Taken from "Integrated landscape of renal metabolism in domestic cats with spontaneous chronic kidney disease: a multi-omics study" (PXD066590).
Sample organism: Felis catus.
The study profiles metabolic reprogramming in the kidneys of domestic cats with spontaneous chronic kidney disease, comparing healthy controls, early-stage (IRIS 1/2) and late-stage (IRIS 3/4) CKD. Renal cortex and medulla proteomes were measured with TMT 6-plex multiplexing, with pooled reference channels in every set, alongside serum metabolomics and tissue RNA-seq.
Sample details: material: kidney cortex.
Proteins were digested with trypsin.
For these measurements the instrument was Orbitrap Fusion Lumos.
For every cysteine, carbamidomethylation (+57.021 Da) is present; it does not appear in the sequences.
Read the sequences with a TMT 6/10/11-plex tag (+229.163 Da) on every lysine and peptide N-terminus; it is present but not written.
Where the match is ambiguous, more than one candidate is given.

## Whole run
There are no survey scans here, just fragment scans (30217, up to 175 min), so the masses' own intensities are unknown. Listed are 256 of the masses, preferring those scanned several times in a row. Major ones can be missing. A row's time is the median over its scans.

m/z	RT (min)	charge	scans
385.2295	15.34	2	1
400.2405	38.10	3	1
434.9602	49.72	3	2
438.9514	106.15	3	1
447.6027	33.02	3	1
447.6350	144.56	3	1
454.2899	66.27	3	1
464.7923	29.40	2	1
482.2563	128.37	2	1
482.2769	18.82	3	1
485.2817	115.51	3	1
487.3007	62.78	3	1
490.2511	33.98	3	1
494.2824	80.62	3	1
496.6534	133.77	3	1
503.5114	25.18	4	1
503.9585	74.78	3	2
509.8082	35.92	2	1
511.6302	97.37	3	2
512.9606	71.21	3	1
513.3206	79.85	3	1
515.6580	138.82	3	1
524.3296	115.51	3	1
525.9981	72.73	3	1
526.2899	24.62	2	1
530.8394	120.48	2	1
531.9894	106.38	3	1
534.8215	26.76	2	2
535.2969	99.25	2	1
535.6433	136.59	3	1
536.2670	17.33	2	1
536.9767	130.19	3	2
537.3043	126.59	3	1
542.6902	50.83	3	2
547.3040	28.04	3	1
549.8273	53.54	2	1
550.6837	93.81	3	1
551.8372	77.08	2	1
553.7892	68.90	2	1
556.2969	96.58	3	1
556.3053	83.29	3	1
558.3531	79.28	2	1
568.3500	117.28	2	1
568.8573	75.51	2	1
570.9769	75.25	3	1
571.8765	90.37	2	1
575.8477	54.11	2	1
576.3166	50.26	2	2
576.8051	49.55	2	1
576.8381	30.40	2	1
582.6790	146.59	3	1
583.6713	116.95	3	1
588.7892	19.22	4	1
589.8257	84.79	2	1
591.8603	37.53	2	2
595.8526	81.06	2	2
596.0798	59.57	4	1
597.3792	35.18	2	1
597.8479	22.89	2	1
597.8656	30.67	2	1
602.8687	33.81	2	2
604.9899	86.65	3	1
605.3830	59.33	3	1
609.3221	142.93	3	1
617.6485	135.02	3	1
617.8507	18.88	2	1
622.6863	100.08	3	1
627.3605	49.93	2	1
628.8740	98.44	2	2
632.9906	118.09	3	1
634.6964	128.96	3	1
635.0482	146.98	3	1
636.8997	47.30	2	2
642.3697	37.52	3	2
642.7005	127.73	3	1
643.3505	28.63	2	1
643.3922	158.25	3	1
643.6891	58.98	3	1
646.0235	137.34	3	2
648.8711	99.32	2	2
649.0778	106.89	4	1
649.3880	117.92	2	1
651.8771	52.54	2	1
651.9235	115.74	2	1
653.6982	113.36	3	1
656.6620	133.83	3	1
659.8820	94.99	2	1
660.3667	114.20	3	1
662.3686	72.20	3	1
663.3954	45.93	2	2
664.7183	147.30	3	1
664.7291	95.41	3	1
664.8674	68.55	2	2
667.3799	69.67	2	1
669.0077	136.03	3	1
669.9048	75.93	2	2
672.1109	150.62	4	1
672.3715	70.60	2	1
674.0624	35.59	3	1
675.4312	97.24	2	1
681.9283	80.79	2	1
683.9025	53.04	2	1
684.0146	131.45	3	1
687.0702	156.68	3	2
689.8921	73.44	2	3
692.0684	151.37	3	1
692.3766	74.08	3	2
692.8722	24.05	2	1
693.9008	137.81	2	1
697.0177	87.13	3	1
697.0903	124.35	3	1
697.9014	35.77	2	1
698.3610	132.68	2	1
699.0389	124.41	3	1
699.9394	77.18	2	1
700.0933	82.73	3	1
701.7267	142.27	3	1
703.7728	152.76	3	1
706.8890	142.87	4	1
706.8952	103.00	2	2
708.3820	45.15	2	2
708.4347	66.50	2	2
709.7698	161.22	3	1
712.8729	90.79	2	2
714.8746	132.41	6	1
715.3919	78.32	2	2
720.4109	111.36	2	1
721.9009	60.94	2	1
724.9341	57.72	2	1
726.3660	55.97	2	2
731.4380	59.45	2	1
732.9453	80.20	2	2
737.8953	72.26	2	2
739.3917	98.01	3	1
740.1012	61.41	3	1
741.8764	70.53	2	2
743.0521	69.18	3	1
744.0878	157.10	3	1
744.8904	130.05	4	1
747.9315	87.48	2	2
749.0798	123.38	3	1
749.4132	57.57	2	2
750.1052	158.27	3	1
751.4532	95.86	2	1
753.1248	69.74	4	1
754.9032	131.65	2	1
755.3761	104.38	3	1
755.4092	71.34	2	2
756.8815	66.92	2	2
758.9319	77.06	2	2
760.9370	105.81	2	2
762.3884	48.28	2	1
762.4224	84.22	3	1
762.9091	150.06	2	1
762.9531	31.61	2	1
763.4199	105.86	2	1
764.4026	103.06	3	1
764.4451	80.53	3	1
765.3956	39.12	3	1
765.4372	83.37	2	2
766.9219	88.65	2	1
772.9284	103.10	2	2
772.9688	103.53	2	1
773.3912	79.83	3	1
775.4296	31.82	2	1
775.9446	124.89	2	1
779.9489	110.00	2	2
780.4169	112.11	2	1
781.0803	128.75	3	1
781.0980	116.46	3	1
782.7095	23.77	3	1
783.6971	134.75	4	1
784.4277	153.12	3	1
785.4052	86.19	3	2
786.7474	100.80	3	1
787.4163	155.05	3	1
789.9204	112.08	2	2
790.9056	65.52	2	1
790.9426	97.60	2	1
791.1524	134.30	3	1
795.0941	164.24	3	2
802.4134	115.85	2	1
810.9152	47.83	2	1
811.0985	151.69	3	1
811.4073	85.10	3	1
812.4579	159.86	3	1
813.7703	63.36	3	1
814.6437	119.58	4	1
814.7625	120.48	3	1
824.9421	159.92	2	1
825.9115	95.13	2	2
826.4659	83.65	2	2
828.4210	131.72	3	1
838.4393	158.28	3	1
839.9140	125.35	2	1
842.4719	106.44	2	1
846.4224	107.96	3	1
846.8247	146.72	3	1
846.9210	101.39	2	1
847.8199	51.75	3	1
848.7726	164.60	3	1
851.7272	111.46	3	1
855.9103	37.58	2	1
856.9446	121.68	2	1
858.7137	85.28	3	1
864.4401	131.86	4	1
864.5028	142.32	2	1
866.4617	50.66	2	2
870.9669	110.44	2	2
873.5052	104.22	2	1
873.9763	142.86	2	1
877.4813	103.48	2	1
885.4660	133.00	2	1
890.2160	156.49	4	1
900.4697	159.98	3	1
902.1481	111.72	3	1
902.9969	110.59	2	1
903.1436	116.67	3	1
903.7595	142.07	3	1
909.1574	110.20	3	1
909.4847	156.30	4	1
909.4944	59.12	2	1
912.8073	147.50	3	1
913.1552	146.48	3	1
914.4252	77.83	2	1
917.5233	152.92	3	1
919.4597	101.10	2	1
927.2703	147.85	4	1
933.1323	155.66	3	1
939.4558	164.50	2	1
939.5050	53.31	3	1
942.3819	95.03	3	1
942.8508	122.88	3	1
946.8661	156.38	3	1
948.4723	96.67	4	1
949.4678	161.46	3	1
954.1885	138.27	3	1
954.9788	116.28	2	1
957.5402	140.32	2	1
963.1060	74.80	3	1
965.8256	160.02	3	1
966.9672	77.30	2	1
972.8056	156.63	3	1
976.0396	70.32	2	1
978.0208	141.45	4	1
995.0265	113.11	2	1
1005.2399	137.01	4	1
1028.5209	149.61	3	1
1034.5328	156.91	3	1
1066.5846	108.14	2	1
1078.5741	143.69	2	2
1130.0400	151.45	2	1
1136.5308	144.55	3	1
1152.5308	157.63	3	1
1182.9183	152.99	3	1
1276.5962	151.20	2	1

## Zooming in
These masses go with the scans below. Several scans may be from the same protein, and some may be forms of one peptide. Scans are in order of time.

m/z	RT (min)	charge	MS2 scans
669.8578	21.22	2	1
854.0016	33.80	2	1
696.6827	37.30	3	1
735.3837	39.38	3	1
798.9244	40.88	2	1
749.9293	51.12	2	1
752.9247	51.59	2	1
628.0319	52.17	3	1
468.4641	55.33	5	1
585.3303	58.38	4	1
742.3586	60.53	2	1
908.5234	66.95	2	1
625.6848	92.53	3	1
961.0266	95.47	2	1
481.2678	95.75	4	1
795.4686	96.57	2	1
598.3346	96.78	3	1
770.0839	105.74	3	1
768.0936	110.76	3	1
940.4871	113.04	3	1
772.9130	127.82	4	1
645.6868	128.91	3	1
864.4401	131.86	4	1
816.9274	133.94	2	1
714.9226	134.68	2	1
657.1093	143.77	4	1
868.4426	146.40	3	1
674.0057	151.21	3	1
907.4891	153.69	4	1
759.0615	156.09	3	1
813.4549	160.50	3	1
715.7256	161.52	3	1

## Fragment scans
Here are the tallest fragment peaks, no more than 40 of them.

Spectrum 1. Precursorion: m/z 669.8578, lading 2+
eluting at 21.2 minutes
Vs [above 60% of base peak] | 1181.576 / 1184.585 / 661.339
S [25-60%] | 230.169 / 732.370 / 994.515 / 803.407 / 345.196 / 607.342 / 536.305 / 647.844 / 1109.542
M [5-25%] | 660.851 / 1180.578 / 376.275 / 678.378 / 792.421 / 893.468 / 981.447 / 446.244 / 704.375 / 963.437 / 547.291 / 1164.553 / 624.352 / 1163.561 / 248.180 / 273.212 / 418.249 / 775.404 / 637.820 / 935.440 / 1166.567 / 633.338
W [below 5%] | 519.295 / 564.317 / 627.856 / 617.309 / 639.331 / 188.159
Peaks accounted for: 376.28 -> y1 +K, 536.31 -> y2 +C, 607.34 -> y3 +A, 678.38 -> y4 +A, 792.42 -> y5 +N, 893.47 -> y6 +T, 994.52 -> y7 +T, 345.20 -> b1 +D, 446.24 -> b2 +T, 547.29 -> b3 +T, 661.34 -> b4 +N, 732.37 -> b5 +A, 803.41 -> b6 +A, 963.44 -> b7 +C, 418.25 -> a2, 519.30 -> a3, 633.34 -> a4, 704.38 -> a5, 935.44 -> a7, 660.85 -> precursor-H2O++, 230.17 -> intact tag
Best candidate: DTTNAACK
Reliability: very strong, 99%
Protein: DSBA-like thioredoxin domain-containing protein (GSTK1, A0ABI7Y9V5)

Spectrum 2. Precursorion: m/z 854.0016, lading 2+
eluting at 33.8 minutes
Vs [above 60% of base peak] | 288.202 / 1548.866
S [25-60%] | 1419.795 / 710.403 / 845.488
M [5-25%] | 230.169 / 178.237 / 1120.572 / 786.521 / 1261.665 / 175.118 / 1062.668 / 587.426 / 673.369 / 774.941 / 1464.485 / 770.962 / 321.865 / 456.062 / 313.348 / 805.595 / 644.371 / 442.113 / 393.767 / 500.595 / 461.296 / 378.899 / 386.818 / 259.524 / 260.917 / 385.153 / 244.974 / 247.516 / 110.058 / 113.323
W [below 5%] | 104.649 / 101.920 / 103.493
Peaks accounted for: 175.12 -> y1 +R, 288.20 -> y2 +I, 1120.57 -> y9, 587.43 -> b1 +K, 786.52 -> b3 +AQ, 1062.67 -> b5 +YL, 1419.80 -> b8 +QND, 710.40 -> b8++, 644.37 -> b7-NH3++, 845.49 -> precursor-NH3++, 230.17 -> intact tag
Best candidate: KAQYLQNDIR
Reliability: very strong, 98%
Protein: DSBA-like thioredoxin domain-containing protein (GSTK1, A0ABI7Y9V5)

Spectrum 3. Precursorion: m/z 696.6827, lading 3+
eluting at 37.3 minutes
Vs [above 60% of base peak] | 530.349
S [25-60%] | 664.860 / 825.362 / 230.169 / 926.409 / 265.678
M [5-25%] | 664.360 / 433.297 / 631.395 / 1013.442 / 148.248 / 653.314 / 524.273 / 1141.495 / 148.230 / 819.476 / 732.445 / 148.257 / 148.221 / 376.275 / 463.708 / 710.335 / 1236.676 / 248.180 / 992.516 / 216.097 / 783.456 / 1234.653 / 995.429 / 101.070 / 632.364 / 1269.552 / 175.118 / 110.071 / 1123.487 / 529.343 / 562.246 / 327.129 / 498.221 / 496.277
Peaks accounted for: 376.28 -> y1 +K, 433.30 -> y2 +G, 530.35 -> y3 +P, 265.68 -> y3++, 631.40 -> y4 +T, 732.45 -> y5 +T, 819.48 -> y6 +S, 524.27 -> b2 +YM, 653.31 -> b3 +E, 710.34 -> b4 +G, 825.36 -> b5 +D, 926.41 -> b6 +T, 1013.44 -> b7 +S, 1141.50 -> b8 +Q, 1269.55 -> b9 +Q, 995.43 -> b7-H2O, 1123.49 -> b8-H2O, 496.28 -> a2, 216.10 -> internal SQ, 101.07 -> Imm-Q, 230.17 -> intact tag
Best candidate: YMEGDTSQQSTTPGK
Reliability: very strong, 99%
Protein: Sodium-dependent phosphate transport protein 2B (SLC34A2, A0ABI7XXQ9)

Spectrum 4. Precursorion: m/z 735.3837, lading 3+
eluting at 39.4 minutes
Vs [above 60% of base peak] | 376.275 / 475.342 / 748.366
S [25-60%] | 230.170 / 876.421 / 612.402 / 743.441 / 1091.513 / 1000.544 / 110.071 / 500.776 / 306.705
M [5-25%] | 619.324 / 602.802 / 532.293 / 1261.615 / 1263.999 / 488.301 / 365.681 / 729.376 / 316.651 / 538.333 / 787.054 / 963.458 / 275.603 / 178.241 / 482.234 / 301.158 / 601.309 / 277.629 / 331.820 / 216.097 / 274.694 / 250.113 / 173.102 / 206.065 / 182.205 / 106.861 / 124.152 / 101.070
Peaks accounted for: 376.28 -> y1 +K, 475.34 -> y2 +V, 612.40 -> y3 +H, 306.71 -> y3++, 743.44 -> y4 +M, 1000.54 -> y7 +GAE, 500.78 -> y7++, 532.29 -> b3 +SNT, 619.32 -> b4 +S, 748.37 -> b5 +E, 876.42 -> b6 +Q, 963.46 -> b7 +S, 1091.51 -> b8 +Q, 1261.62 -> b10 +LG, 601.31 -> b4-H2O, 729.38 -> precursor-H2O+++, 216.10 -> internal NT, 101.07 -> Imm-Q, 110.07 -> Imm-H, 230.17 -> intact tag
Best candidate: SNTSEQSQLGAEMHVK
Reliability: very strong, 99%
Protein: Myosin tail domain-containing protein (CGNL1, A0ABI7Y6B5)

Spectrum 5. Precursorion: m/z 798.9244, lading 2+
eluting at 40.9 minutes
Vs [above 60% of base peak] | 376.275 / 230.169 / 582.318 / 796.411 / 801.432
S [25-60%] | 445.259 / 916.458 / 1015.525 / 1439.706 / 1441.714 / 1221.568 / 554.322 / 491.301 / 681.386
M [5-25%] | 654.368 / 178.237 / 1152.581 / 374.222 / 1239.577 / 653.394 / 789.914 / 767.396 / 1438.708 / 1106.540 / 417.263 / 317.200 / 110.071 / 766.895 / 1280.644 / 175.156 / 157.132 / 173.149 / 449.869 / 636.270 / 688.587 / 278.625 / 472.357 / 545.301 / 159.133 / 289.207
Peaks accounted for: 376.28 -> y1 +K, 491.30 -> y2 +D, 654.37 -> y3 +Y, 801.43 -> y4 +F, 916.46 -> y5 +D, 1015.53 -> y6 +V, 1152.58 -> y7 +H, 1280.64 -> y9 +GA, 317.20 -> b1 +S, 374.22 -> b2 +G, 445.26 -> b3 +A, 582.32 -> b4 +H, 681.39 -> b5 +V, 796.41 -> b6 +D, 1106.54 -> b8 +FY, 1221.57 -> b9 +D, 289.21 -> a1, 417.26 -> a3, 554.32 -> a4, 653.39 -> a5, 789.91 -> precursor-H2O++, 110.07 -> Imm-H, 230.17 -> intact tag
Best candidate: SGAHVDFYDK
Reliability: very strong, 99%
Protein: Sepiapterin reductase (SPR, A0ABI7XKL8)

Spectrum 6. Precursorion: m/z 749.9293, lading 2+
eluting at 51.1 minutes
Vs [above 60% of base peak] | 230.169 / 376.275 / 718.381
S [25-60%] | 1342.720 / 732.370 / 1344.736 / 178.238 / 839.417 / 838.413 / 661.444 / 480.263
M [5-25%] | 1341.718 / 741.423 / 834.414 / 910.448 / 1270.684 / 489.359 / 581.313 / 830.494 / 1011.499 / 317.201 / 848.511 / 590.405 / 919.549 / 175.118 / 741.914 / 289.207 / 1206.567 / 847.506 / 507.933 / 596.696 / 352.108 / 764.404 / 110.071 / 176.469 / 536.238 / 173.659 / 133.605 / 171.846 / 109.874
Peaks accounted for: 376.28 -> y1 +K, 489.36 -> y2 +L, 590.41 -> y3 +T, 661.44 -> y4 +A, 847.51 -> y6 +AD, 317.20 -> b1 +S, 480.26 -> b2 +Y, 581.31 -> b3 +T, 838.41 -> b6 +AAD, 289.21 -> a1, 230.17 -> intact tag
Best candidate: SYTAADATLK
Reliability: very strong, 99%
Protein: Ubiquitin-activating enzyme E1 C-terminal domain-containing protein (UBA6, A0ABI7XLC8)

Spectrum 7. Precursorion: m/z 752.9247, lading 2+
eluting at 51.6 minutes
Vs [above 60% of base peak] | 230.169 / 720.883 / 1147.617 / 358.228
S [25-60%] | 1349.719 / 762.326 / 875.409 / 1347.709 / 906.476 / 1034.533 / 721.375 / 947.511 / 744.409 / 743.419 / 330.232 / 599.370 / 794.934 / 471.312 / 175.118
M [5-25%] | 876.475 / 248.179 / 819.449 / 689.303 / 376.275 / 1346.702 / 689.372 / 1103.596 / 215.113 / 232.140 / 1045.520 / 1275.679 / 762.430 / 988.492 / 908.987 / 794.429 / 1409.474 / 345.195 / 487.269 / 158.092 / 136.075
Peaks accounted for: 175.12 -> y1 +R, 232.14 -> y2 +G, 743.42 -> y9, 906.48 -> y10 +Y, 1034.53 -> y11 +Q, 1147.62 -> y12 +L, 358.23 -> b1 +Q, 471.31 -> b2 +L, 599.37 -> b3 +Q, 762.43 -> b4 +Y, 819.45 -> b5 +G, 876.48 -> b6 +G, 947.51 -> b7 +A, 1103.60 -> b9 +VG, 158.09 -> y1-NH3, 215.11 -> y2-NH3, 330.23 -> a1, 744.41 -> precursor-NH3++, 136.08 -> Imm-Y, 230.17 -> intact tag
Best candidate: QLQYGGAVGAVGR
Reliability: very strong, 99%
Protein: Toll interacting protein (TOLLIP, A0ABI7W756)

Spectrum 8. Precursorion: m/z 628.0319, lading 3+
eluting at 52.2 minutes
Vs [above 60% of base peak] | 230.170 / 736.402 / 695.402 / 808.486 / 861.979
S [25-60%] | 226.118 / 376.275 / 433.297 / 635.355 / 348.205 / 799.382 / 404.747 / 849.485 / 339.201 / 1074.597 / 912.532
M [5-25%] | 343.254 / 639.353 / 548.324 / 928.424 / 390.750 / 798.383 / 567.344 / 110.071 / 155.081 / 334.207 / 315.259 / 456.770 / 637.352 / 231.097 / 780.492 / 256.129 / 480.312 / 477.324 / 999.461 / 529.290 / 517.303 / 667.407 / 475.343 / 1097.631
Peaks accounted for: 376.28 -> y1 +K, 433.30 -> y2 +G, 548.32 -> y3 +D, 635.36 -> y4 +S, 736.40 -> y5 +T, 849.49 -> y6 +I, 1074.60 -> y8 +PQ, 343.25 -> b1 +I, 480.31 -> b2 +H, 567.34 -> b3 +S, 695.40 -> b4 +Q, 348.21 -> b4++, 808.49 -> b5 +I, 404.75 -> b5++, 517.30 -> b7++ +PQ, 529.29 -> y8-NH3++, 339.20 -> b4-H2O++, 315.26 -> a1, 667.41 -> a4, 780.49 -> a5, 226.12 -> internal PQ, 110.07 -> Imm-H, 230.17 -> intact tag
Best candidate: IHSQIPQITSDGK
Reliability: very strong, 99%
Protein: ATP-dependent RNA helicase (DDX1, A0ABI7X6H9)

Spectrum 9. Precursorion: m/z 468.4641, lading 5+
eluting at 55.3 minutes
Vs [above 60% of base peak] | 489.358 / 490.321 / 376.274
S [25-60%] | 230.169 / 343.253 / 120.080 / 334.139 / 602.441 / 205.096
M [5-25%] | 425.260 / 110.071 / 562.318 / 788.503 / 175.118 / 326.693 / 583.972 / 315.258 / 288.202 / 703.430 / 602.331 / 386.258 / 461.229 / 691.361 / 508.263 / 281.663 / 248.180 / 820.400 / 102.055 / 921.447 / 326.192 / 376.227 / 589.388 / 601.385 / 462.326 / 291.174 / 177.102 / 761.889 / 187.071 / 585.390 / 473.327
Peaks accounted for: 175.12 -> y1 +R, 288.20 -> y2 +L, 425.26 -> y3 +H, 562.32 -> y4 +H, 281.66 -> y4++, 691.36 -> y5 +E, 820.40 -> y6 +E, 921.45 -> y7 +T, 461.23 -> y7++, 761.89 -> y10++ +KED, 508.26 -> y10+++, 583.97 -> y13+++ +GGI, 343.25 -> b1 +L, 490.32 -> b2 +F, 589.39 -> b3 +V, 703.43 -> b5 +GG, 315.26 -> a1, 462.33 -> a2, 585.39 -> internal GGIK, 602.33 -> internal KED, 102.06 -> Imm-E, 110.07 -> Imm-H, 120.08 -> Imm-F, 230.17 -> intact tag
Best candidate: LFVGGIKEDTEEHHLR
Reliability: weak, 50%
Close rivals: IFVGGIKEDTEEHHLR (weak, 50%)
Protein: Heterogeneous nuclear ribonucleoproteins A2/B1 (HNRNPA2B1, A0ABI7XMU6)

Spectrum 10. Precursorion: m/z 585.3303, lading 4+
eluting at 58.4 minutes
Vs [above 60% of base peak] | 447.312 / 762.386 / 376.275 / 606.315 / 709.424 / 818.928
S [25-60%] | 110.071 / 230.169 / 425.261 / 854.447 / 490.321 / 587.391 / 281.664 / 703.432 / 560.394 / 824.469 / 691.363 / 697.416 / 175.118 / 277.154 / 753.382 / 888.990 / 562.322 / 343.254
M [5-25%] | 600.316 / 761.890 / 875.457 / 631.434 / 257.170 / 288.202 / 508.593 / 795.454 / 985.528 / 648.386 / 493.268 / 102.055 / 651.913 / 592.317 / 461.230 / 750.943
Peaks accounted for: 175.12 -> y1 +R, 288.20 -> y2 +L, 425.26 -> y3 +H, 562.32 -> y4 +H, 281.66 -> y4++, 691.36 -> y5 +E, 461.23 -> y7++ +TE, 761.89 -> y10++ +KED, 875.46 -> y13++ +GGI, 343.25 -> b1 +L, 490.32 -> b2 +F, 703.43 -> b5 +VGG, 587.39 -> b7++ +IK, 651.91 -> b8++ +E, 709.42 -> b9++ +D, 824.47 -> b11++ +TE, 888.99 -> b12++ +E, 753.38 -> y10-NH3++, 750.94 -> b10-H2O++, 102.06 -> Imm-E, 110.07 -> Imm-H, 230.17 -> intact tag
Best candidate: LFVGGIKEDTEEHHLR
Reliability: weak, 50%
Close rivals: IFVGGIKEDTEEHHLR (weak, 50%)
Protein: Heterogeneous nuclear ribonucleoproteins A2/B1 (HNRNPA2B1, A0ABI7XMU6)

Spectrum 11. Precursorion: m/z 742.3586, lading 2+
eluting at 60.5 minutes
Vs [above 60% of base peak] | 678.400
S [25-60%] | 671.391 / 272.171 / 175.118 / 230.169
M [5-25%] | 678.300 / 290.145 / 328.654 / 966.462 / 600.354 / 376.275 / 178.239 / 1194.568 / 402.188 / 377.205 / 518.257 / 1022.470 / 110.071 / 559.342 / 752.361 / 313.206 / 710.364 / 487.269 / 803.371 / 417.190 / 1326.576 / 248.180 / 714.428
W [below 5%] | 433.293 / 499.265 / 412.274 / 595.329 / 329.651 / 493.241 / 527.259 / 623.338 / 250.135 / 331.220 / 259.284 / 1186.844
Peaks accounted for: 175.12 -> y1 +R, 290.15 -> y2 +D, 518.26 -> y4 +LD, 331.22 -> b1 +T, 752.36 -> b4 +EYE, 966.46 -> b6 +VD, 1194.57 -> b8 +LD, 595.33 -> a3, 230.17 -> intact tag
Best candidate: TEYEVDLDDR
Reliability: very strong, 99%
Protein: Ig-like domain-containing protein (A0ABI8AF47)

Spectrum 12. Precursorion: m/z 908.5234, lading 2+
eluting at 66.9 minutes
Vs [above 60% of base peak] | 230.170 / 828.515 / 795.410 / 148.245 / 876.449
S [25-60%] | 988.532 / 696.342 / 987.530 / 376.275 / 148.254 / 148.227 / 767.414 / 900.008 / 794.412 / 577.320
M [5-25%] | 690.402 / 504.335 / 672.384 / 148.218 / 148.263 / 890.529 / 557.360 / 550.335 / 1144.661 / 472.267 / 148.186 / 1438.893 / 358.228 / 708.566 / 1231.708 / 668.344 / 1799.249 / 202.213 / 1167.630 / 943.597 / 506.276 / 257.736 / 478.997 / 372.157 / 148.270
Peaks accounted for: 376.28 -> y1 +K, 504.34 -> y2 +Q, 828.52 -> y5 +PQV, 358.23 -> b1 +Q, 472.27 -> b2 +N, 672.38 -> b4 +LS, 987.53 -> b7 +LSD, 557.36 -> a3, 230.17 -> intact tag, 988.53 -> b7 isotope
Best candidate: QNLSLSDPQVQK picked at isotope +1
Reliability: very strong, 99%
Protein: Cystatin E/M (CST6, A0ABI8AIL8)

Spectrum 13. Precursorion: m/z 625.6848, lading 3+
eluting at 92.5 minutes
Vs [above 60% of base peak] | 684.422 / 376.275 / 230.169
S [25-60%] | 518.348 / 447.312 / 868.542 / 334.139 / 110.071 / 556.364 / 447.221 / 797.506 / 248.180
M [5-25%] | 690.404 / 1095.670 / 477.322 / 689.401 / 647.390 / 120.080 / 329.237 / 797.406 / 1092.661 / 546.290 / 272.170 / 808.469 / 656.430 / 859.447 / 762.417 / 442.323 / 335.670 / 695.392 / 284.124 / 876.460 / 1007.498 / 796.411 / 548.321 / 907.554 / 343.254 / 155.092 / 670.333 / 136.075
Peaks accounted for: 376.28 -> y1 +K, 447.31 -> y2 +A, 518.35 -> y3 +A, 647.39 -> y4 +E, 762.42 -> y5 +D, 876.46 -> y6 +N, 1007.50 -> y7 +M, 329.24 -> b1 +V, 442.32 -> b2 +I, 556.36 -> b3 +N, 684.42 -> b4 +Q, 797.51 -> b5 +I, 868.54 -> b6 +A, 656.43 -> a4, 230.17 -> intact tag
Best candidate: VINQIAMNDEAAK
Reliability: very strong, 99%
Protein: Sodium-dependent phosphate transport protein 2B (SLC34A2, A0ABI7XXQ9)

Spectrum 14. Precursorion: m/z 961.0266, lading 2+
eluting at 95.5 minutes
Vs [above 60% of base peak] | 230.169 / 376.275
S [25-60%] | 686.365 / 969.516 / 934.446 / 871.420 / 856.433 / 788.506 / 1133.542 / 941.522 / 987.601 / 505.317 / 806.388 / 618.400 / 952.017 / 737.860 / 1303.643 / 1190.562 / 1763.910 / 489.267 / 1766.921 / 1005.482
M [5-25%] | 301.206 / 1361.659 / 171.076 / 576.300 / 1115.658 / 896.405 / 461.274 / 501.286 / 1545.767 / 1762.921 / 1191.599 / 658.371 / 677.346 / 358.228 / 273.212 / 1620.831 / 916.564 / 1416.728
Peaks accounted for: 376.28 -> y1 +K, 505.32 -> y2 +E, 618.40 -> y3 +L, 788.51 -> y5 +GL, 916.56 -> y6 +Q, 987.60 -> y7 +A, 1115.66 -> y8 +Q, 1620.83 -> y13, 301.21 -> b1 +A, 358.23 -> b2 +G, 489.27 -> b3 +M, 576.30 -> b4 +S, 677.35 -> b5 +T, 806.39 -> b6 +E, 934.45 -> b7 +Q, 1005.48 -> b8 +A, 1133.54 -> b9 +Q, 1190.56 -> b10 +G, 1303.64 -> b11 +L, 1416.73 -> b12 +L, 1545.77 -> b13 +E, 273.21 -> a1, 461.27 -> a3, 952.02 -> precursor-H2O++, 230.17 -> intact tag
Best candidate: AGMSTEQAQGLLEK
Reliability: very strong, 99%
Protein: DSBA-like thioredoxin domain-containing protein (GSTK1, A0ABI7Y9V5)

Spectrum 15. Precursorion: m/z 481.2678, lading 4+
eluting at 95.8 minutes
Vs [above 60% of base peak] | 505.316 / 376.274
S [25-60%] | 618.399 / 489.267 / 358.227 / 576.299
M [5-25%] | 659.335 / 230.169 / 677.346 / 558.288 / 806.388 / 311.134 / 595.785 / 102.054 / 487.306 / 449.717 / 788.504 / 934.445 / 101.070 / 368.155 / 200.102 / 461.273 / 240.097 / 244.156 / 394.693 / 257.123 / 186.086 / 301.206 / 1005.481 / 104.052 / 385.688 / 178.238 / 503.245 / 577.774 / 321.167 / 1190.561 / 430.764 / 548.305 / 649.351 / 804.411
Peaks accounted for: 376.27 -> y1 +K, 505.32 -> y2 +E, 618.40 -> y3 +L, 788.50 -> y5 +GL, 301.21 -> b1 +A, 358.23 -> b2 +G, 489.27 -> b3 +M, 576.30 -> b4 +S, 677.35 -> b5 +T, 806.39 -> b6 +E, 934.45 -> b7 +Q, 1005.48 -> b8 +A, 1190.56 -> b10 +QG, 487.31 -> y2-H2O, 244.16 -> y2-H2O++, 558.29 -> b4-H2O, 659.34 -> b5-H2O, 461.27 -> a3, 548.31 -> a4, 649.35 -> a5, 186.09 -> internal QG, 200.10 -> internal QA, 257.12 -> internal AQG, 101.07 -> Imm-Q, 102.05 -> Imm-E, 104.05 -> Imm-M, 230.17 -> intact tag
Best candidate: AGMSTEQAQGLLEK picked at isotope +1
Reliability: very strong, 99%
Protein: DSBA-like thioredoxin domain-containing protein (GSTK1, A0ABI7Y9V5)

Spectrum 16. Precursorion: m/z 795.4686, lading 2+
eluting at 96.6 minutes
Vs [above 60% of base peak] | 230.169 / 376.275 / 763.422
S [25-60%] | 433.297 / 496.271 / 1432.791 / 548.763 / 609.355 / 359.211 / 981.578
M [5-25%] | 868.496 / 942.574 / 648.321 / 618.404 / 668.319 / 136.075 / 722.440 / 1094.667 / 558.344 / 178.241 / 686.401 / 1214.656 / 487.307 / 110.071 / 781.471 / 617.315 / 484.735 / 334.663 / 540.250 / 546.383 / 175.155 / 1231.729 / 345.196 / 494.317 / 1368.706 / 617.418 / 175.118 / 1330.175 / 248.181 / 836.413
Peaks accounted for: 376.28 -> y1 +K, 618.40 -> y3 +LE, 781.47 -> y4 +Y, 868.50 -> y5 +S, 981.58 -> y6 +L, 1094.67 -> y7 +L, 1231.73 -> y8 +H, 359.21 -> b1 +E, 496.27 -> b2 +H, 609.36 -> b3 +L, 722.44 -> b4 +L, 1214.66 -> b8, 487.31 -> y2-H2O, 110.07 -> Imm-H, 136.08 -> Imm-Y, 230.17 -> intact tag
Best candidate: EHLLSYLEK
Reliability: very strong, 99%
Protein: Tropomodulin 3 (TMOD3, A0ABI7ZNA3)

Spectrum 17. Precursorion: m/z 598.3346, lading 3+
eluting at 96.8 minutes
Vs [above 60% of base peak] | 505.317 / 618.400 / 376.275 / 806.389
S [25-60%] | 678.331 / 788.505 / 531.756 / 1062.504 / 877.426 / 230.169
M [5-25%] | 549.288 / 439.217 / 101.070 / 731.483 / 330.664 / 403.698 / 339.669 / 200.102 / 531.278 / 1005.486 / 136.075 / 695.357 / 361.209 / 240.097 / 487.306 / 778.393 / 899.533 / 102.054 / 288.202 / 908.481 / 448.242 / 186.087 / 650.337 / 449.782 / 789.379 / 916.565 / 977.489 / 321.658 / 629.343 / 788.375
Against scan 14, the neutral mass is about 128.06 Da lighter. Recurring here: scan 14's y1, y2, y3, y5 and y6. Shifted by that mass: scan 14's b3 to 361.21 (b1 here), b4 to 448.24 (b2 here), b5 to 549.29 (b3 here), b6 to 678.33 (b4 here), b7 to 806.39 (b5 here).
Peaks accounted for: 376.28 -> y1 +K, 505.32 -> y2 +E, 618.40 -> y3 +L, 731.48 -> y4 +L, 788.51 -> y5 +G, 916.57 -> y6 +Q, 361.21 -> b1 +M, 448.24 -> b2 +S, 549.29 -> b3 +T, 678.33 -> b4 +E, 806.39 -> b5 +Q, 877.43 -> b6 +A, 1005.49 -> b7 +Q, 1062.50 -> b8 +G, 487.31 -> y2-H2O, 899.53 -> y6-NH3, 449.78 -> y6-H2O++, 531.28 -> b3-H2O, 788.38 -> b5-H2O, 650.34 -> a4, 778.39 -> a5, 977.49 -> a7, 186.09 -> internal QG, 200.10 -> internal QA, 101.07 -> Imm-Q, 102.05 -> Imm-E, 230.17 -> intact tag
Best candidate: MSTEQAQGLLEK
Reliability: very strong, 99%
Protein: DSBA-like thioredoxin domain-containing protein (GSTK1, A0ABI7Y9V5)

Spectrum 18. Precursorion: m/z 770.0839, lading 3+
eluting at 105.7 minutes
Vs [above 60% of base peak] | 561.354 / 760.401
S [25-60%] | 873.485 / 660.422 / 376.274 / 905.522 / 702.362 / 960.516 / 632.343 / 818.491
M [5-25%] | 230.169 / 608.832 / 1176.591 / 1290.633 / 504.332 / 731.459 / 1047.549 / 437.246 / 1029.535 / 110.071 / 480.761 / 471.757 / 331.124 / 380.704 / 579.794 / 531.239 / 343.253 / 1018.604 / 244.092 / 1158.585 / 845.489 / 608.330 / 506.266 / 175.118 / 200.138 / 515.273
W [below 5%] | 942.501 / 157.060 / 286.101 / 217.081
Peaks accounted for: 376.27 -> y1 +K, 504.33 -> y2 +Q, 561.35 -> y3 +G, 660.42 -> y4 +V, 731.46 -> y5 +A, 818.49 -> y6 +S, 905.52 -> y7 +S, 1018.60 -> y8 +L, 343.25 -> b1 +I, 632.34 -> b4 +SSD, 760.40 -> b5 +Q, 873.49 -> b6 +L, 960.52 -> b7 +S, 1047.55 -> b8 +S, 1176.59 -> b9 +E, 1290.63 -> b10 +N, 942.50 -> b7-H2O, 1029.54 -> b8-H2O, 1158.59 -> b9-H2O, 845.49 -> a6, 217.08 -> internal SE, 244.09 -> internal DQ, 331.12 -> internal SDQ, 230.17 -> intact tag
Best candidate: ISSDQLSSENLSSAVGQK
Reliability: very strong, 99%
Protein: VWFA domain-containing protein (VWA8, A0ABI7Y807)

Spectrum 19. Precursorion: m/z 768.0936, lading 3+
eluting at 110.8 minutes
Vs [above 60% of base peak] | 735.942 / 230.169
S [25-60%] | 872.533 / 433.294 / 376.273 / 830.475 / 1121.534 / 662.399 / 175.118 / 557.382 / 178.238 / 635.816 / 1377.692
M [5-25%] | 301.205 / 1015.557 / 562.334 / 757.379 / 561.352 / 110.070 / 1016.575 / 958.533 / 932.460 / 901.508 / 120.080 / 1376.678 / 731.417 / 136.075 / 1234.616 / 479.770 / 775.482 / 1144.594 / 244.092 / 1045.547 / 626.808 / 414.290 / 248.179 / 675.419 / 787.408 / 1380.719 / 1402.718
Peaks accounted for: 376.27 -> y1 +K, 433.29 -> y2 +G, 561.35 -> y3 +Q, 662.40 -> y4 +T, 775.48 -> y5 +L, 872.53 -> y6 +P, 557.38 -> b3 +TLL, 830.48 -> b6 +TGD, 901.51 -> b7 +A, 958.53 -> b8 +G, 1015.56 -> b9 +G, 1144.59 -> b10 +E, 244.09 -> internal GDA, 230.17 -> intact tag
Best candidate: TLLTGDAGGEAAGSPLTQGK
Reliability: very strong, 99%
Protein: PH domain-containing protein (MPRIP, A0ABI7YER9)

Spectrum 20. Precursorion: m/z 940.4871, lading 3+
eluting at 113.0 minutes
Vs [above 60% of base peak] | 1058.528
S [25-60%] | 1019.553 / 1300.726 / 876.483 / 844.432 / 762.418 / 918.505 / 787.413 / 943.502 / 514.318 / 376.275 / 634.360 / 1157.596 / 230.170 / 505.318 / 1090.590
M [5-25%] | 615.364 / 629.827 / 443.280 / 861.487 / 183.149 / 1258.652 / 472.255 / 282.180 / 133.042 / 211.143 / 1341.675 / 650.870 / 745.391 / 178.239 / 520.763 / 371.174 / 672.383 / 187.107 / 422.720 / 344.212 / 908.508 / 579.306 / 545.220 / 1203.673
Peaks accounted for: 376.28 -> y1 +K, 505.32 -> y2 +E, 634.36 -> y3 +E, 762.42 -> y4 +Q, 861.49 -> y5 +V, 918.51 -> y6 +G, 1019.55 -> y7 +T, 1090.59 -> y8 +A, 1203.67 -> y9 +L, 1300.73 -> y10 +P, 650.87 -> y10++, 344.21 -> b1 +N, 443.28 -> b2 +V, 514.32 -> b3 +A, 615.36 -> b4 +T, 672.38 -> b5 +G, 787.41 -> b6 +D, 844.43 -> b7 +G, 943.50 -> b8 +V, 1058.53 -> b9 +D, 1157.60 -> b10 +V, 1258.65 -> b11 +T, 745.39 -> y4-NH3, 1341.68 -> b12-H2O, 183.15 -> internal PL-CO, 211.14 -> internal PL, 282.18 -> internal PLA, 371.17 -> internal CPL, 133.04 -> Imm-C(cam), 230.17 -> intact tag
Best candidate: NVATGDGVDVTTCPLATGVQEEK
Reliability: very strong, 99%
Protein: Cystatin E/M (CST6, A0ABI8AIL8)

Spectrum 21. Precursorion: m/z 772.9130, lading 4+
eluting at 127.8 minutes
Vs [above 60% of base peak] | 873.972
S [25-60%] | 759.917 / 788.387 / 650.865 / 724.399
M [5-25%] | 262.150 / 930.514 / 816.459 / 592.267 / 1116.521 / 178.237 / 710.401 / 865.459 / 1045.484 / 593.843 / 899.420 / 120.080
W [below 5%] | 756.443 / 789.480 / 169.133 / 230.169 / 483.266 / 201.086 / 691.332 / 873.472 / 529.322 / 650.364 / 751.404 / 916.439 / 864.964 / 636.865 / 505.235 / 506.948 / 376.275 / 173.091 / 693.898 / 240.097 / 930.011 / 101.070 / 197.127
Peaks accounted for: 262.15 -> y2 +SR, 505.24 -> y5 +GAD, 592.27 -> y6 +S, 691.33 -> y7 +V, 788.39 -> y8 +P, 916.44 -> y9 +Q, 1045.48 -> y10 +E, 1116.52 -> y11 +A, 529.32 -> b5++, 593.84 -> b6++ +E, 650.87 -> b7++ +N, 724.40 -> b8++ +F, 759.92 -> b9++ +A, 816.46 -> b10++ +I, 873.97 -> b11++ +D, 930.51 -> b12++ +L, 899.42 -> y9-NH3, 751.40 -> b9-NH3++, 864.96 -> b11-H2O++, 865.46 -> b11-NH3++, 169.13 -> internal PV-CO, 173.09 -> internal AE-CO, 197.13 -> internal PV, 201.09 -> internal AE, 101.07 -> Imm-Q, 120.08 -> Imm-F, 230.17 -> intact tag
Best candidate: QKEVNENFAIDLIAEQPVSGADSR
Reliability: very strong, 99%
Protein: NADH dehydrogenase [ubiquinone] iron-sulfur protein 6, mitochondrial (NDUFS6, A0ABI7VNU6)

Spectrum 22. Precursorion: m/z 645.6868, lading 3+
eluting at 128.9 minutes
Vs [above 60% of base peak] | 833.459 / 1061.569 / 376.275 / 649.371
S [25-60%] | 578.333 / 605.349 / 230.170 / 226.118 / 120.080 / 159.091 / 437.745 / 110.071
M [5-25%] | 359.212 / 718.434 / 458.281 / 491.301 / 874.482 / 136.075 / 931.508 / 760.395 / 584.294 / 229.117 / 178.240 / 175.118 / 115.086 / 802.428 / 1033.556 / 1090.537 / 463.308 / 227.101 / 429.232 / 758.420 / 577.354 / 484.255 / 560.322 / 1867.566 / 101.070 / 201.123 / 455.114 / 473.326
Peaks accounted for: 376.28 -> y1 +K, 491.30 -> y2 +D, 578.33 -> y3 +S, 649.37 -> y4 +A, 874.48 -> y6 +PQ, 437.75 -> y6++, 359.21 -> b1 +E, 458.28 -> b2 +V, 605.35 -> b3 +F, 718.43 -> b4 +I, 833.46 -> b5 +D, 1061.57 -> b7 +ID, 560.32 -> y3-H2O, 429.23 -> y6-NH3++, 577.35 -> a3, 201.12 -> internal ID-CO, 226.12 -> internal PQ, 229.12 -> internal ID, 101.07 -> Imm-Q, 120.08 -> Imm-F, 230.17 -> intact tag
Best candidate: EVFIDIDPQASDK
Reliability: very strong, 99%
Protein: Protein arginine methyltransferase NDUFAF7 (NDUFAF7, A0ABI7XIX0)

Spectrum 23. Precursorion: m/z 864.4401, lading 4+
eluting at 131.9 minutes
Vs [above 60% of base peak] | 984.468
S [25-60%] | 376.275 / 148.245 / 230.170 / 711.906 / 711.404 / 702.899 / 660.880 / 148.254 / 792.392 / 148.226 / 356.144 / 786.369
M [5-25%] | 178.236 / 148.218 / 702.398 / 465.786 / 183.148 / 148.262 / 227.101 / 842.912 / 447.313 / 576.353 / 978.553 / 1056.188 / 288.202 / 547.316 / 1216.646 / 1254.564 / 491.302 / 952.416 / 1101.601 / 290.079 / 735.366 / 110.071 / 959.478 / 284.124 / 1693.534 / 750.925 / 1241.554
Peaks accounted for: 376.28 -> y1 +K, 491.30 -> y2 +D, 735.37 -> y4 +DE, 792.39 -> y5 +G, 952.42 -> y6 +C, 465.79 -> b4++, 547.32 -> b5++ +Y, 660.88 -> b7++ +LN, 711.40 -> b8++ +T, 702.40 -> b8-H2O++, 750.93 -> b9-H2O++, 356.14 -> internal PEE, 230.17 -> intact tag, 702.90 -> b8-H2O++ isotope, 711.91 -> b8++ isotope
Best candidate: KLDDYLNTPLPEEIDANTCGDEDK picked at isotope +2
Reliability: strong, 90%
Protein: Chloride intracellular channel protein (CLIC5, A0ABI7Z8C3)

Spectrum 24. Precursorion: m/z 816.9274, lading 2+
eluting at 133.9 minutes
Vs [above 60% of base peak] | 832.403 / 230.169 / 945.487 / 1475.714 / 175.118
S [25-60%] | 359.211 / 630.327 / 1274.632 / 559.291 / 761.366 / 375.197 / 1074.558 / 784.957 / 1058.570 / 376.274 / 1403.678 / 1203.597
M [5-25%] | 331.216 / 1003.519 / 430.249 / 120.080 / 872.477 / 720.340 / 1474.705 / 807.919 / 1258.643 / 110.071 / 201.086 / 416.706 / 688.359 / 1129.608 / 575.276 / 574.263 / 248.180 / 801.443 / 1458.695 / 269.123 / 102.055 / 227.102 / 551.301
Peaks accounted for: 175.12 -> y1 +R, 375.20 -> y3 +AE, 575.28 -> y5 +AE, 688.36 -> y6 +L, 801.44 -> y7 +L, 872.48 -> y8 +A, 1003.52 -> y9 +M, 1074.56 -> y10 +A, 1203.60 -> y11 +E, 1274.63 -> y12 +A, 359.21 -> b1 +E, 430.25 -> b2 +A, 559.29 -> b3 +E, 630.33 -> b4 +A, 761.37 -> b5 +M, 832.40 -> b6 +A, 945.49 -> b7 +L, 1058.57 -> b8 +L, 1129.61 -> b9 +A, 1258.64 -> b10 +E, 331.22 -> a1, 807.92 -> precursor-H2O++, 201.09 -> internal AE, 102.06 -> Imm-E, 230.17 -> intact tag
Best candidate: EAEAMALLAEAER
Reliability: very strong, 99%
Protein: NSF attachment protein alpha (NAPA, A0ABI8AB29)

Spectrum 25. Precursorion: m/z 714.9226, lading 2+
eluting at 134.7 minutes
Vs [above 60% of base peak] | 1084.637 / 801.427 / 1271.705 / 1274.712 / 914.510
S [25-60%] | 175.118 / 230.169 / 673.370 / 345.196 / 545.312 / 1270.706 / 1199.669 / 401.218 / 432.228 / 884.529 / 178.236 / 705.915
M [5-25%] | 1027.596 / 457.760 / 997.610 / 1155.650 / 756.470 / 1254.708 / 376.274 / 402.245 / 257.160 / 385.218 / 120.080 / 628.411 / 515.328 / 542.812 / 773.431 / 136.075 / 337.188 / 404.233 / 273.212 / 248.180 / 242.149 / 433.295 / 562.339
Peaks accounted for: 175.12 -> y1 +R, 402.25 -> y4 +GAV, 515.33 -> y5 +L, 628.41 -> y6 +L, 756.47 -> y7 +Q, 884.53 -> y8 +Q, 997.61 -> y9 +L, 345.20 -> b1 +D, 432.23 -> b2 +S, 545.31 -> b3 +L, 673.37 -> b4 +Q, 801.43 -> b5 +Q, 914.51 -> b6 +L, 1027.60 -> b7 +L, 1155.65 -> b9 +GA, 257.16 -> y2-NH3, 385.22 -> y4-NH3, 404.23 -> a2, 773.43 -> a5, 705.92 -> precursor-H2O++, 242.15 -> internal LQ, 230.17 -> intact tag
Best candidate: DSLQQLLGAVR
Reliability: very strong, 99%
Protein: Sepiapterin reductase (SPR, A0ABI7XKL8)

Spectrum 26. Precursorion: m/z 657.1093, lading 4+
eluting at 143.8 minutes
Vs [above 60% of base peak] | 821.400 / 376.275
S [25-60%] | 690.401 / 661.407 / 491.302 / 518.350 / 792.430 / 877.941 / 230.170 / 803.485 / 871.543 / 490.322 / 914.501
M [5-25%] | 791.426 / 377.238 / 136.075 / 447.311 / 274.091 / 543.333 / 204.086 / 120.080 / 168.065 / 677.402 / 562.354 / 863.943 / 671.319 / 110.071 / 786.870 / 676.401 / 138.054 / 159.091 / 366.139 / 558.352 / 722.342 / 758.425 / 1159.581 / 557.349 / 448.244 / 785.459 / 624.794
Peaks accounted for: 376.28 -> y1 +K, 491.30 -> y2 +D, 661.41 -> y4 +GI, 871.54 -> y6 +PI, 543.33 -> b3 +DVV, 690.40 -> b4 +F, 803.49 -> b5 +I, 821.40 -> b13++, 877.94 -> b14++ +I, 110.07 -> Imm-H, 120.08 -> Imm-F, 230.17 -> intact tag
Best candidate: DVVFIVGEGEDHDIPIGIDK
Reliability: strong, 90%
Protein: peptidylprolyl isomerase (FKBP5, A0ABI7ZQD1)

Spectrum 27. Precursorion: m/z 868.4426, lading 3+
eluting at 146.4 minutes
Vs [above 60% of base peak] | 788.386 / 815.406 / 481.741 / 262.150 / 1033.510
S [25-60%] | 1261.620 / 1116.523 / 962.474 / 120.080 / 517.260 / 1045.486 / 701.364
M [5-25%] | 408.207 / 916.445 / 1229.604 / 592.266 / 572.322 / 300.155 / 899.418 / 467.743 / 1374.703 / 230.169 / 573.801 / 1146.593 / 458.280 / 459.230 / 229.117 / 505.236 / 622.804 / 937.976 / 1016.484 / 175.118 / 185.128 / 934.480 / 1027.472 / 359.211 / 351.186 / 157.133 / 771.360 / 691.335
Compared with scan 21, the neutral mass is about 485.32 Da lighter. Shared peaks include scan 21's y2, y5, y6, y7, y8, y9, y10 and y11.
Peaks accounted for: 175.12 -> y1 +R, 262.15 -> y2 +S, 505.24 -> y5 +GAD, 592.27 -> y6 +S, 691.34 -> y7 +V, 788.39 -> y8 +P, 916.45 -> y9 +Q, 1045.49 -> y10 +E, 1116.52 -> y11 +A, 1229.60 -> y12 +I, 359.21 -> b1 +E, 458.28 -> b2 +V, 572.32 -> b3 +N, 701.36 -> b4 +E, 815.41 -> b5 +N, 962.47 -> b6 +F, 1033.51 -> b7 +A, 1146.59 -> b8 +I, 1261.62 -> b9 +D, 1374.70 -> b10 +L, 771.36 -> y8-NH3, 899.42 -> y9-NH3, 1027.47 -> y10-H2O, 934.48 -> a6, 157.13 -> internal AI-CO, 185.13 -> internal AI, 229.12 -> internal ID, 300.16 -> internal AID, 120.08 -> Imm-F, 230.17 -> intact tag
Best candidate: EVNENFAIDLIAEQPVSGADSR
Reliability: very strong, 99%
Protein: NADH dehydrogenase [ubiquinone] iron-sulfur protein 6, mitochondrial (NDUFS6, A0ABI7VNU6)

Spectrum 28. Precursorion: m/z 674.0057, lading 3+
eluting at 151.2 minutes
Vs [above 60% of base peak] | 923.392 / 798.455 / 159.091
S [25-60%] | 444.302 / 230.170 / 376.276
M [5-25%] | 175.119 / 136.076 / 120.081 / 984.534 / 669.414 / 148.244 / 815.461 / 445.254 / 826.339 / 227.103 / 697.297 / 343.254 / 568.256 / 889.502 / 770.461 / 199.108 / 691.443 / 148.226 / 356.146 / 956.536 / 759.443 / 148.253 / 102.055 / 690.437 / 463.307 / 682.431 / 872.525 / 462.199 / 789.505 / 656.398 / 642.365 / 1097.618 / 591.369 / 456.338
Peaks accounted for: 175.12 -> y1 +R, 568.26 -> y4 +FMD, 697.30 -> y5 +E, 826.34 -> y6 +E, 923.39 -> y7 +P, 462.20 -> y7++, 343.25 -> b1 +L, 444.30 -> b2 +T, 669.41 -> b4 +PQ, 798.46 -> b5 +E, 984.53 -> b6 +W, 1097.62 -> b7 +L, 770.46 -> a5, 956.54 -> a6, 199.11 -> internal TP, 227.10 -> internal PE, 356.15 -> internal PEE, 102.06 -> Imm-E, 120.08 -> Imm-F, 159.09 -> Imm-W, 230.17 -> intact tag
Best candidate: LTPQEWLPEEFMDR
Reliability: very strong, 99%
Protein: Pyridine nucleotide-disulfide oxidoreductase domain-containing protein 2 (PYROXD2, A0ABI7YAR8)

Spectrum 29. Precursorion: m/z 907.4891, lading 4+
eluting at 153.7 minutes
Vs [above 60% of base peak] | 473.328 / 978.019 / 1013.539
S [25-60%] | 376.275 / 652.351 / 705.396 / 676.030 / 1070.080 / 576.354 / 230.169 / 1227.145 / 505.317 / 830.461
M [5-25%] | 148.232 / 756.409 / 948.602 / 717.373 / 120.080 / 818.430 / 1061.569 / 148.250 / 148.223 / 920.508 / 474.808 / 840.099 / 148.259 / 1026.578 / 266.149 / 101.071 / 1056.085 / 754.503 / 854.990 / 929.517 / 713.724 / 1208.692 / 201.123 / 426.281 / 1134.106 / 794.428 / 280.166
Peaks accounted for: 376.28 -> y1 +K, 505.32 -> y2 +E, 576.35 -> y3 +A, 705.40 -> y4 +E, 1061.57 -> y7 +DQL, 854.99 -> b8++, 920.51 -> b9++ +M, 978.02 -> b10++ +D, 652.35 -> b10+++, 1013.54 -> b11++ +A, 676.03 -> b11+++, 1070.08 -> b12++ +L, 713.72 -> b12+++, 1134.11 -> b13++ +Q, 756.41 -> b13+++, 1227.15 -> b15++ +AD, 818.43 -> b15+++, 280.17 -> y3-NH3++, 929.52 -> y6-NH3, 101.07 -> Imm-Q, 120.08 -> Imm-F, 230.17 -> intact tag
Best candidate: KEKEFEETMDALQADIDQLEAEK
Reliability: very strong, 99%
Protein: Dynactin subunit 1 (DCTN1, A0ABI7YC85)

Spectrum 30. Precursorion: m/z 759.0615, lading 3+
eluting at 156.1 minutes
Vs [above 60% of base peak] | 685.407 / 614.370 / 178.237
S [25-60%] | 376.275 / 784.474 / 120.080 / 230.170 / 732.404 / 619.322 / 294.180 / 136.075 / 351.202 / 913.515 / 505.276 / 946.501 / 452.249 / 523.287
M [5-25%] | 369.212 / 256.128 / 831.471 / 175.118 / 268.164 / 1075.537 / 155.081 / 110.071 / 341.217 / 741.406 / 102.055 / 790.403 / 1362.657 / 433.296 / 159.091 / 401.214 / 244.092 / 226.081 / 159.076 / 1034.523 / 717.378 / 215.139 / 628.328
Peaks accounted for: 175.12 -> y1 +R, 619.32 -> y5, 732.40 -> y6 +I, 831.47 -> y7 +V, 946.50 -> y8 +D, 1075.54 -> y9 +E, 1362.66 -> y12 +TGE, 614.37 -> b4, 685.41 -> b5 +A, 784.47 -> b6 +V, 913.52 -> b7 +E, 102.06 -> Imm-E, 230.17 -> intact tag
Best candidate: VVADAVETGEEDVIMEALR
Reliability: very strong, 99%
Protein: Synembryn (RIC8A, A0ABI7W4X4)

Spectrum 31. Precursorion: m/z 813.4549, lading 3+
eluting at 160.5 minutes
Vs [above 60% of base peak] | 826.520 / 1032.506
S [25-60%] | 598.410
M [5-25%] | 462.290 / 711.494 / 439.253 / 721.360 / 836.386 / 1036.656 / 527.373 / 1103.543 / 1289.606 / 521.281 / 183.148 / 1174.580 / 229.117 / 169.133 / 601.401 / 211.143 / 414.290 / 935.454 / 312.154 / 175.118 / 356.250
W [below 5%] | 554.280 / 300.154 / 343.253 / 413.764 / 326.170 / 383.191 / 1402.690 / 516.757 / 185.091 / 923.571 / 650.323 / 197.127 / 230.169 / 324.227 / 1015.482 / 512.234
Peaks accounted for: 175.12 -> y1 +R, 521.28 -> y4 +AFQ, 650.32 -> y5 +E, 721.36 -> y6 +A, 836.39 -> y7 +D, 935.45 -> y8 +V, 1032.51 -> y9 +P, 516.76 -> y9++, 1103.54 -> y10 +A, 1174.58 -> y11 +A, 1289.61 -> y12 +D, 1402.69 -> y13 +L, 343.25 -> b1 +L, 414.29 -> b2 +A, 527.37 -> b3 +L, 598.41 -> b4 +A, 711.49 -> b5 +I, 826.52 -> b6 +D, 923.57 -> b7 +P, 1036.66 -> b8 +L, 1015.48 -> y9-NH3, 169.13 -> internal PV-CO, 183.15 -> internal PL-CO, 197.13 -> internal PV, 211.14 -> internal PL, 229.12 -> internal ID, 300.15 -> internal AID, 312.15 -> internal PVD, 324.23 -> internal PLL, 326.17 -> internal IDP, 383.19 -> internal APVD, 439.25 -> internal IDPL, 512.23 -> internal PVDAE, 230.17 -> intact tag
Best candidate: LALAIDPLLDAAPVDAEAFQR
Reliability: very strong, 99%
Protein: Pyridine nucleotide-disulfide oxidoreductase domain-containing protein 2 (PYROXD2, A0ABI7YAR8)

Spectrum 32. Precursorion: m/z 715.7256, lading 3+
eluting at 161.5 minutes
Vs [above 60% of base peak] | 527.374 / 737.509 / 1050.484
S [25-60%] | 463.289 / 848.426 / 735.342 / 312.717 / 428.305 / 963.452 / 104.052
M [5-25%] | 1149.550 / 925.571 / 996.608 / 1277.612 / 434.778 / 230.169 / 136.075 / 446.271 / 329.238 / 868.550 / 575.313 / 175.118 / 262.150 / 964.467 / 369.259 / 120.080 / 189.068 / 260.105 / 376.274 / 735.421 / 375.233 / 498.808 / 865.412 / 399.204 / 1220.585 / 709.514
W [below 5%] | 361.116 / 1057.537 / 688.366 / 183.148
Peaks accounted for: 175.12 -> y1 +R, 262.15 -> y2 +S, 375.23 -> y3 +L, 446.27 -> y4 +A, 575.31 -> y5 +E, 735.34 -> y6 +C, 848.43 -> y7 +L, 963.45 -> y8 +D, 1050.48 -> y9 +S, 1149.55 -> y10 +V, 1220.59 -> y11 +A, 1277.61 -> y12 +G, 329.24 -> b1 +V, 428.31 -> b2 +V, 527.37 -> b3 +V, 737.51 -> b5 +PL, 868.55 -> b6 +M, 925.57 -> b7 +G, 996.61 -> b8 +A, 709.51 -> a5, 189.07 -> internal MG, 260.11 -> internal MGA, 361.12 -> internal CEA, 399.20 -> internal PLMG, 104.05 -> Imm-M, 230.17 -> intact tag
Best candidate: VVVPLMGAVSDLCEALSR
Reliability: very strong, 99%
Protein: Ubiquitin carboxyl-terminal hydrolase (USP4, A0ABI7ZS86)

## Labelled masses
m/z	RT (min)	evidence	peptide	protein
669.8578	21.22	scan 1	DTTNAACK	GSTK1
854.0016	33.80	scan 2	KAQYLQNDIR	GSTK1
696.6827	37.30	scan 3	YMEGDTSQQSTTPGK	SLC34A2
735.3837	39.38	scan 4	SNTSEQSQLGAEMHVK	CGNL1
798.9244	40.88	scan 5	SGAHVDFYDK	SPR
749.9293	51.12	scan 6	SYTAADATLK	UBA6
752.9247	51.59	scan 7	QLQYGGAVGAVGR	TOLLIP
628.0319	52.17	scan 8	IHSQIPQITSDGK	DDX1
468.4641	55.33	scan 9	LFVGGIKEDTEEHHLR (I or L uncertain)	HNRNPA2B1
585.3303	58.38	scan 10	LFVGGIKEDTEEHHLR (I or L uncertain)	HNRNPA2B1
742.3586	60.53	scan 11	TEYEVDLDDR	Ig-like domain-containing protein (A0ABI8AF47)
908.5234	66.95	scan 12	QNLSLSDPQVQK picked at isotope +1	CST6
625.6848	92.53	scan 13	VINQIAMNDEAAK	SLC34A2
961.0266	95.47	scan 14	AGMSTEQAQGLLEK	GSTK1
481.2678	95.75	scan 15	AGMSTEQAQGLLEK picked at isotope +1	GSTK1
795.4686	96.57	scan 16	EHLLSYLEK	TMOD3
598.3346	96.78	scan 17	MSTEQAQGLLEK	GSTK1
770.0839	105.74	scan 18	ISSDQLSSENLSSAVGQK	VWA8
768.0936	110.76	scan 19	TLLTGDAGGEAAGSPLTQGK	MPRIP
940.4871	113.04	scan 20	NVATGDGVDVTTCPLATGVQEEK	CST6
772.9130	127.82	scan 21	QKEVNENFAIDLIAEQPVSGADSR	NDUFS6
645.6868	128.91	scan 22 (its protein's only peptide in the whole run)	EVFIDIDPQASDK	NDUFAF7 (rests on one peptide)
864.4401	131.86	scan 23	KLDDYLNTPLPEEIDANTCGDEDK picked at isotope +2	CLIC5
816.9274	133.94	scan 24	EAEAMALLAEAER	NAPA
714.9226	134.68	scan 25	DSLQQLLGAVR	SPR
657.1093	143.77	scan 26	DVVFIVGEGEDHDIPIGIDK	FKBP5
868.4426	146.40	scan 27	EVNENFAIDLIAEQPVSGADSR	NDUFS6
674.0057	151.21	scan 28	LTPQEWLPEEFMDR	PYROXD2
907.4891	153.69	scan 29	KEKEFEETMDALQADIDQLEAEK	DCTN1
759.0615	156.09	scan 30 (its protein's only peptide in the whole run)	VVADAVETGEEDVIMEALR	RIC8A (rests on one peptide)
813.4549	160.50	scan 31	LALAIDPLLDAAPVDAEAFQR	PYROXD2
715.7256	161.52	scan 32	VVVPLMGAVSDLCEALSR	USP4

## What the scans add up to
- Scans 1, 2, 14, 15 and 17: 4 peptides of DSBA-like thioredoxin domain-containing protein (GSTK1, A0ABI7Y9V5). These scans cover residues 62-71, 145-158 and 170-177 of its 437 residues.
- Scans 3 and 13: 2 peptides of Sodium-dependent phosphate transport protein 2B (SLC34A2, A0ABI7XXQ9). These scans cover residues 17-31 and 281-293 of its 772 residues.
- Scans 5 and 25: 2 peptides of Sepiapterin reductase (SPR, A0ABI7XKL8). These scans cover residues 80-90 and 258-267 of its 267 residues.
- Scans 12 and 20: 2 peptides of Cystatin E/M (CST6, A0ABI8AIL8). These scans cover residues 76-87 and 138-160 of its 187 residues.
- Scans 21 and 27: 2 peptides of NADH dehydrogenase [ubiquinone] iron-sulfur protein 6, mitochondrial (NDUFS6, A0ABI7VNU6). These scans cover residues 60-83 of its 125 residues.
- Scans 28 and 31: 2 peptides of Pyridine nucleotide-disulfide oxidoreductase domain-containing protein 2 (PYROXD2, A0ABI7YAR8). These scans cover residues 169-189 and 351-364 of its 581 residues.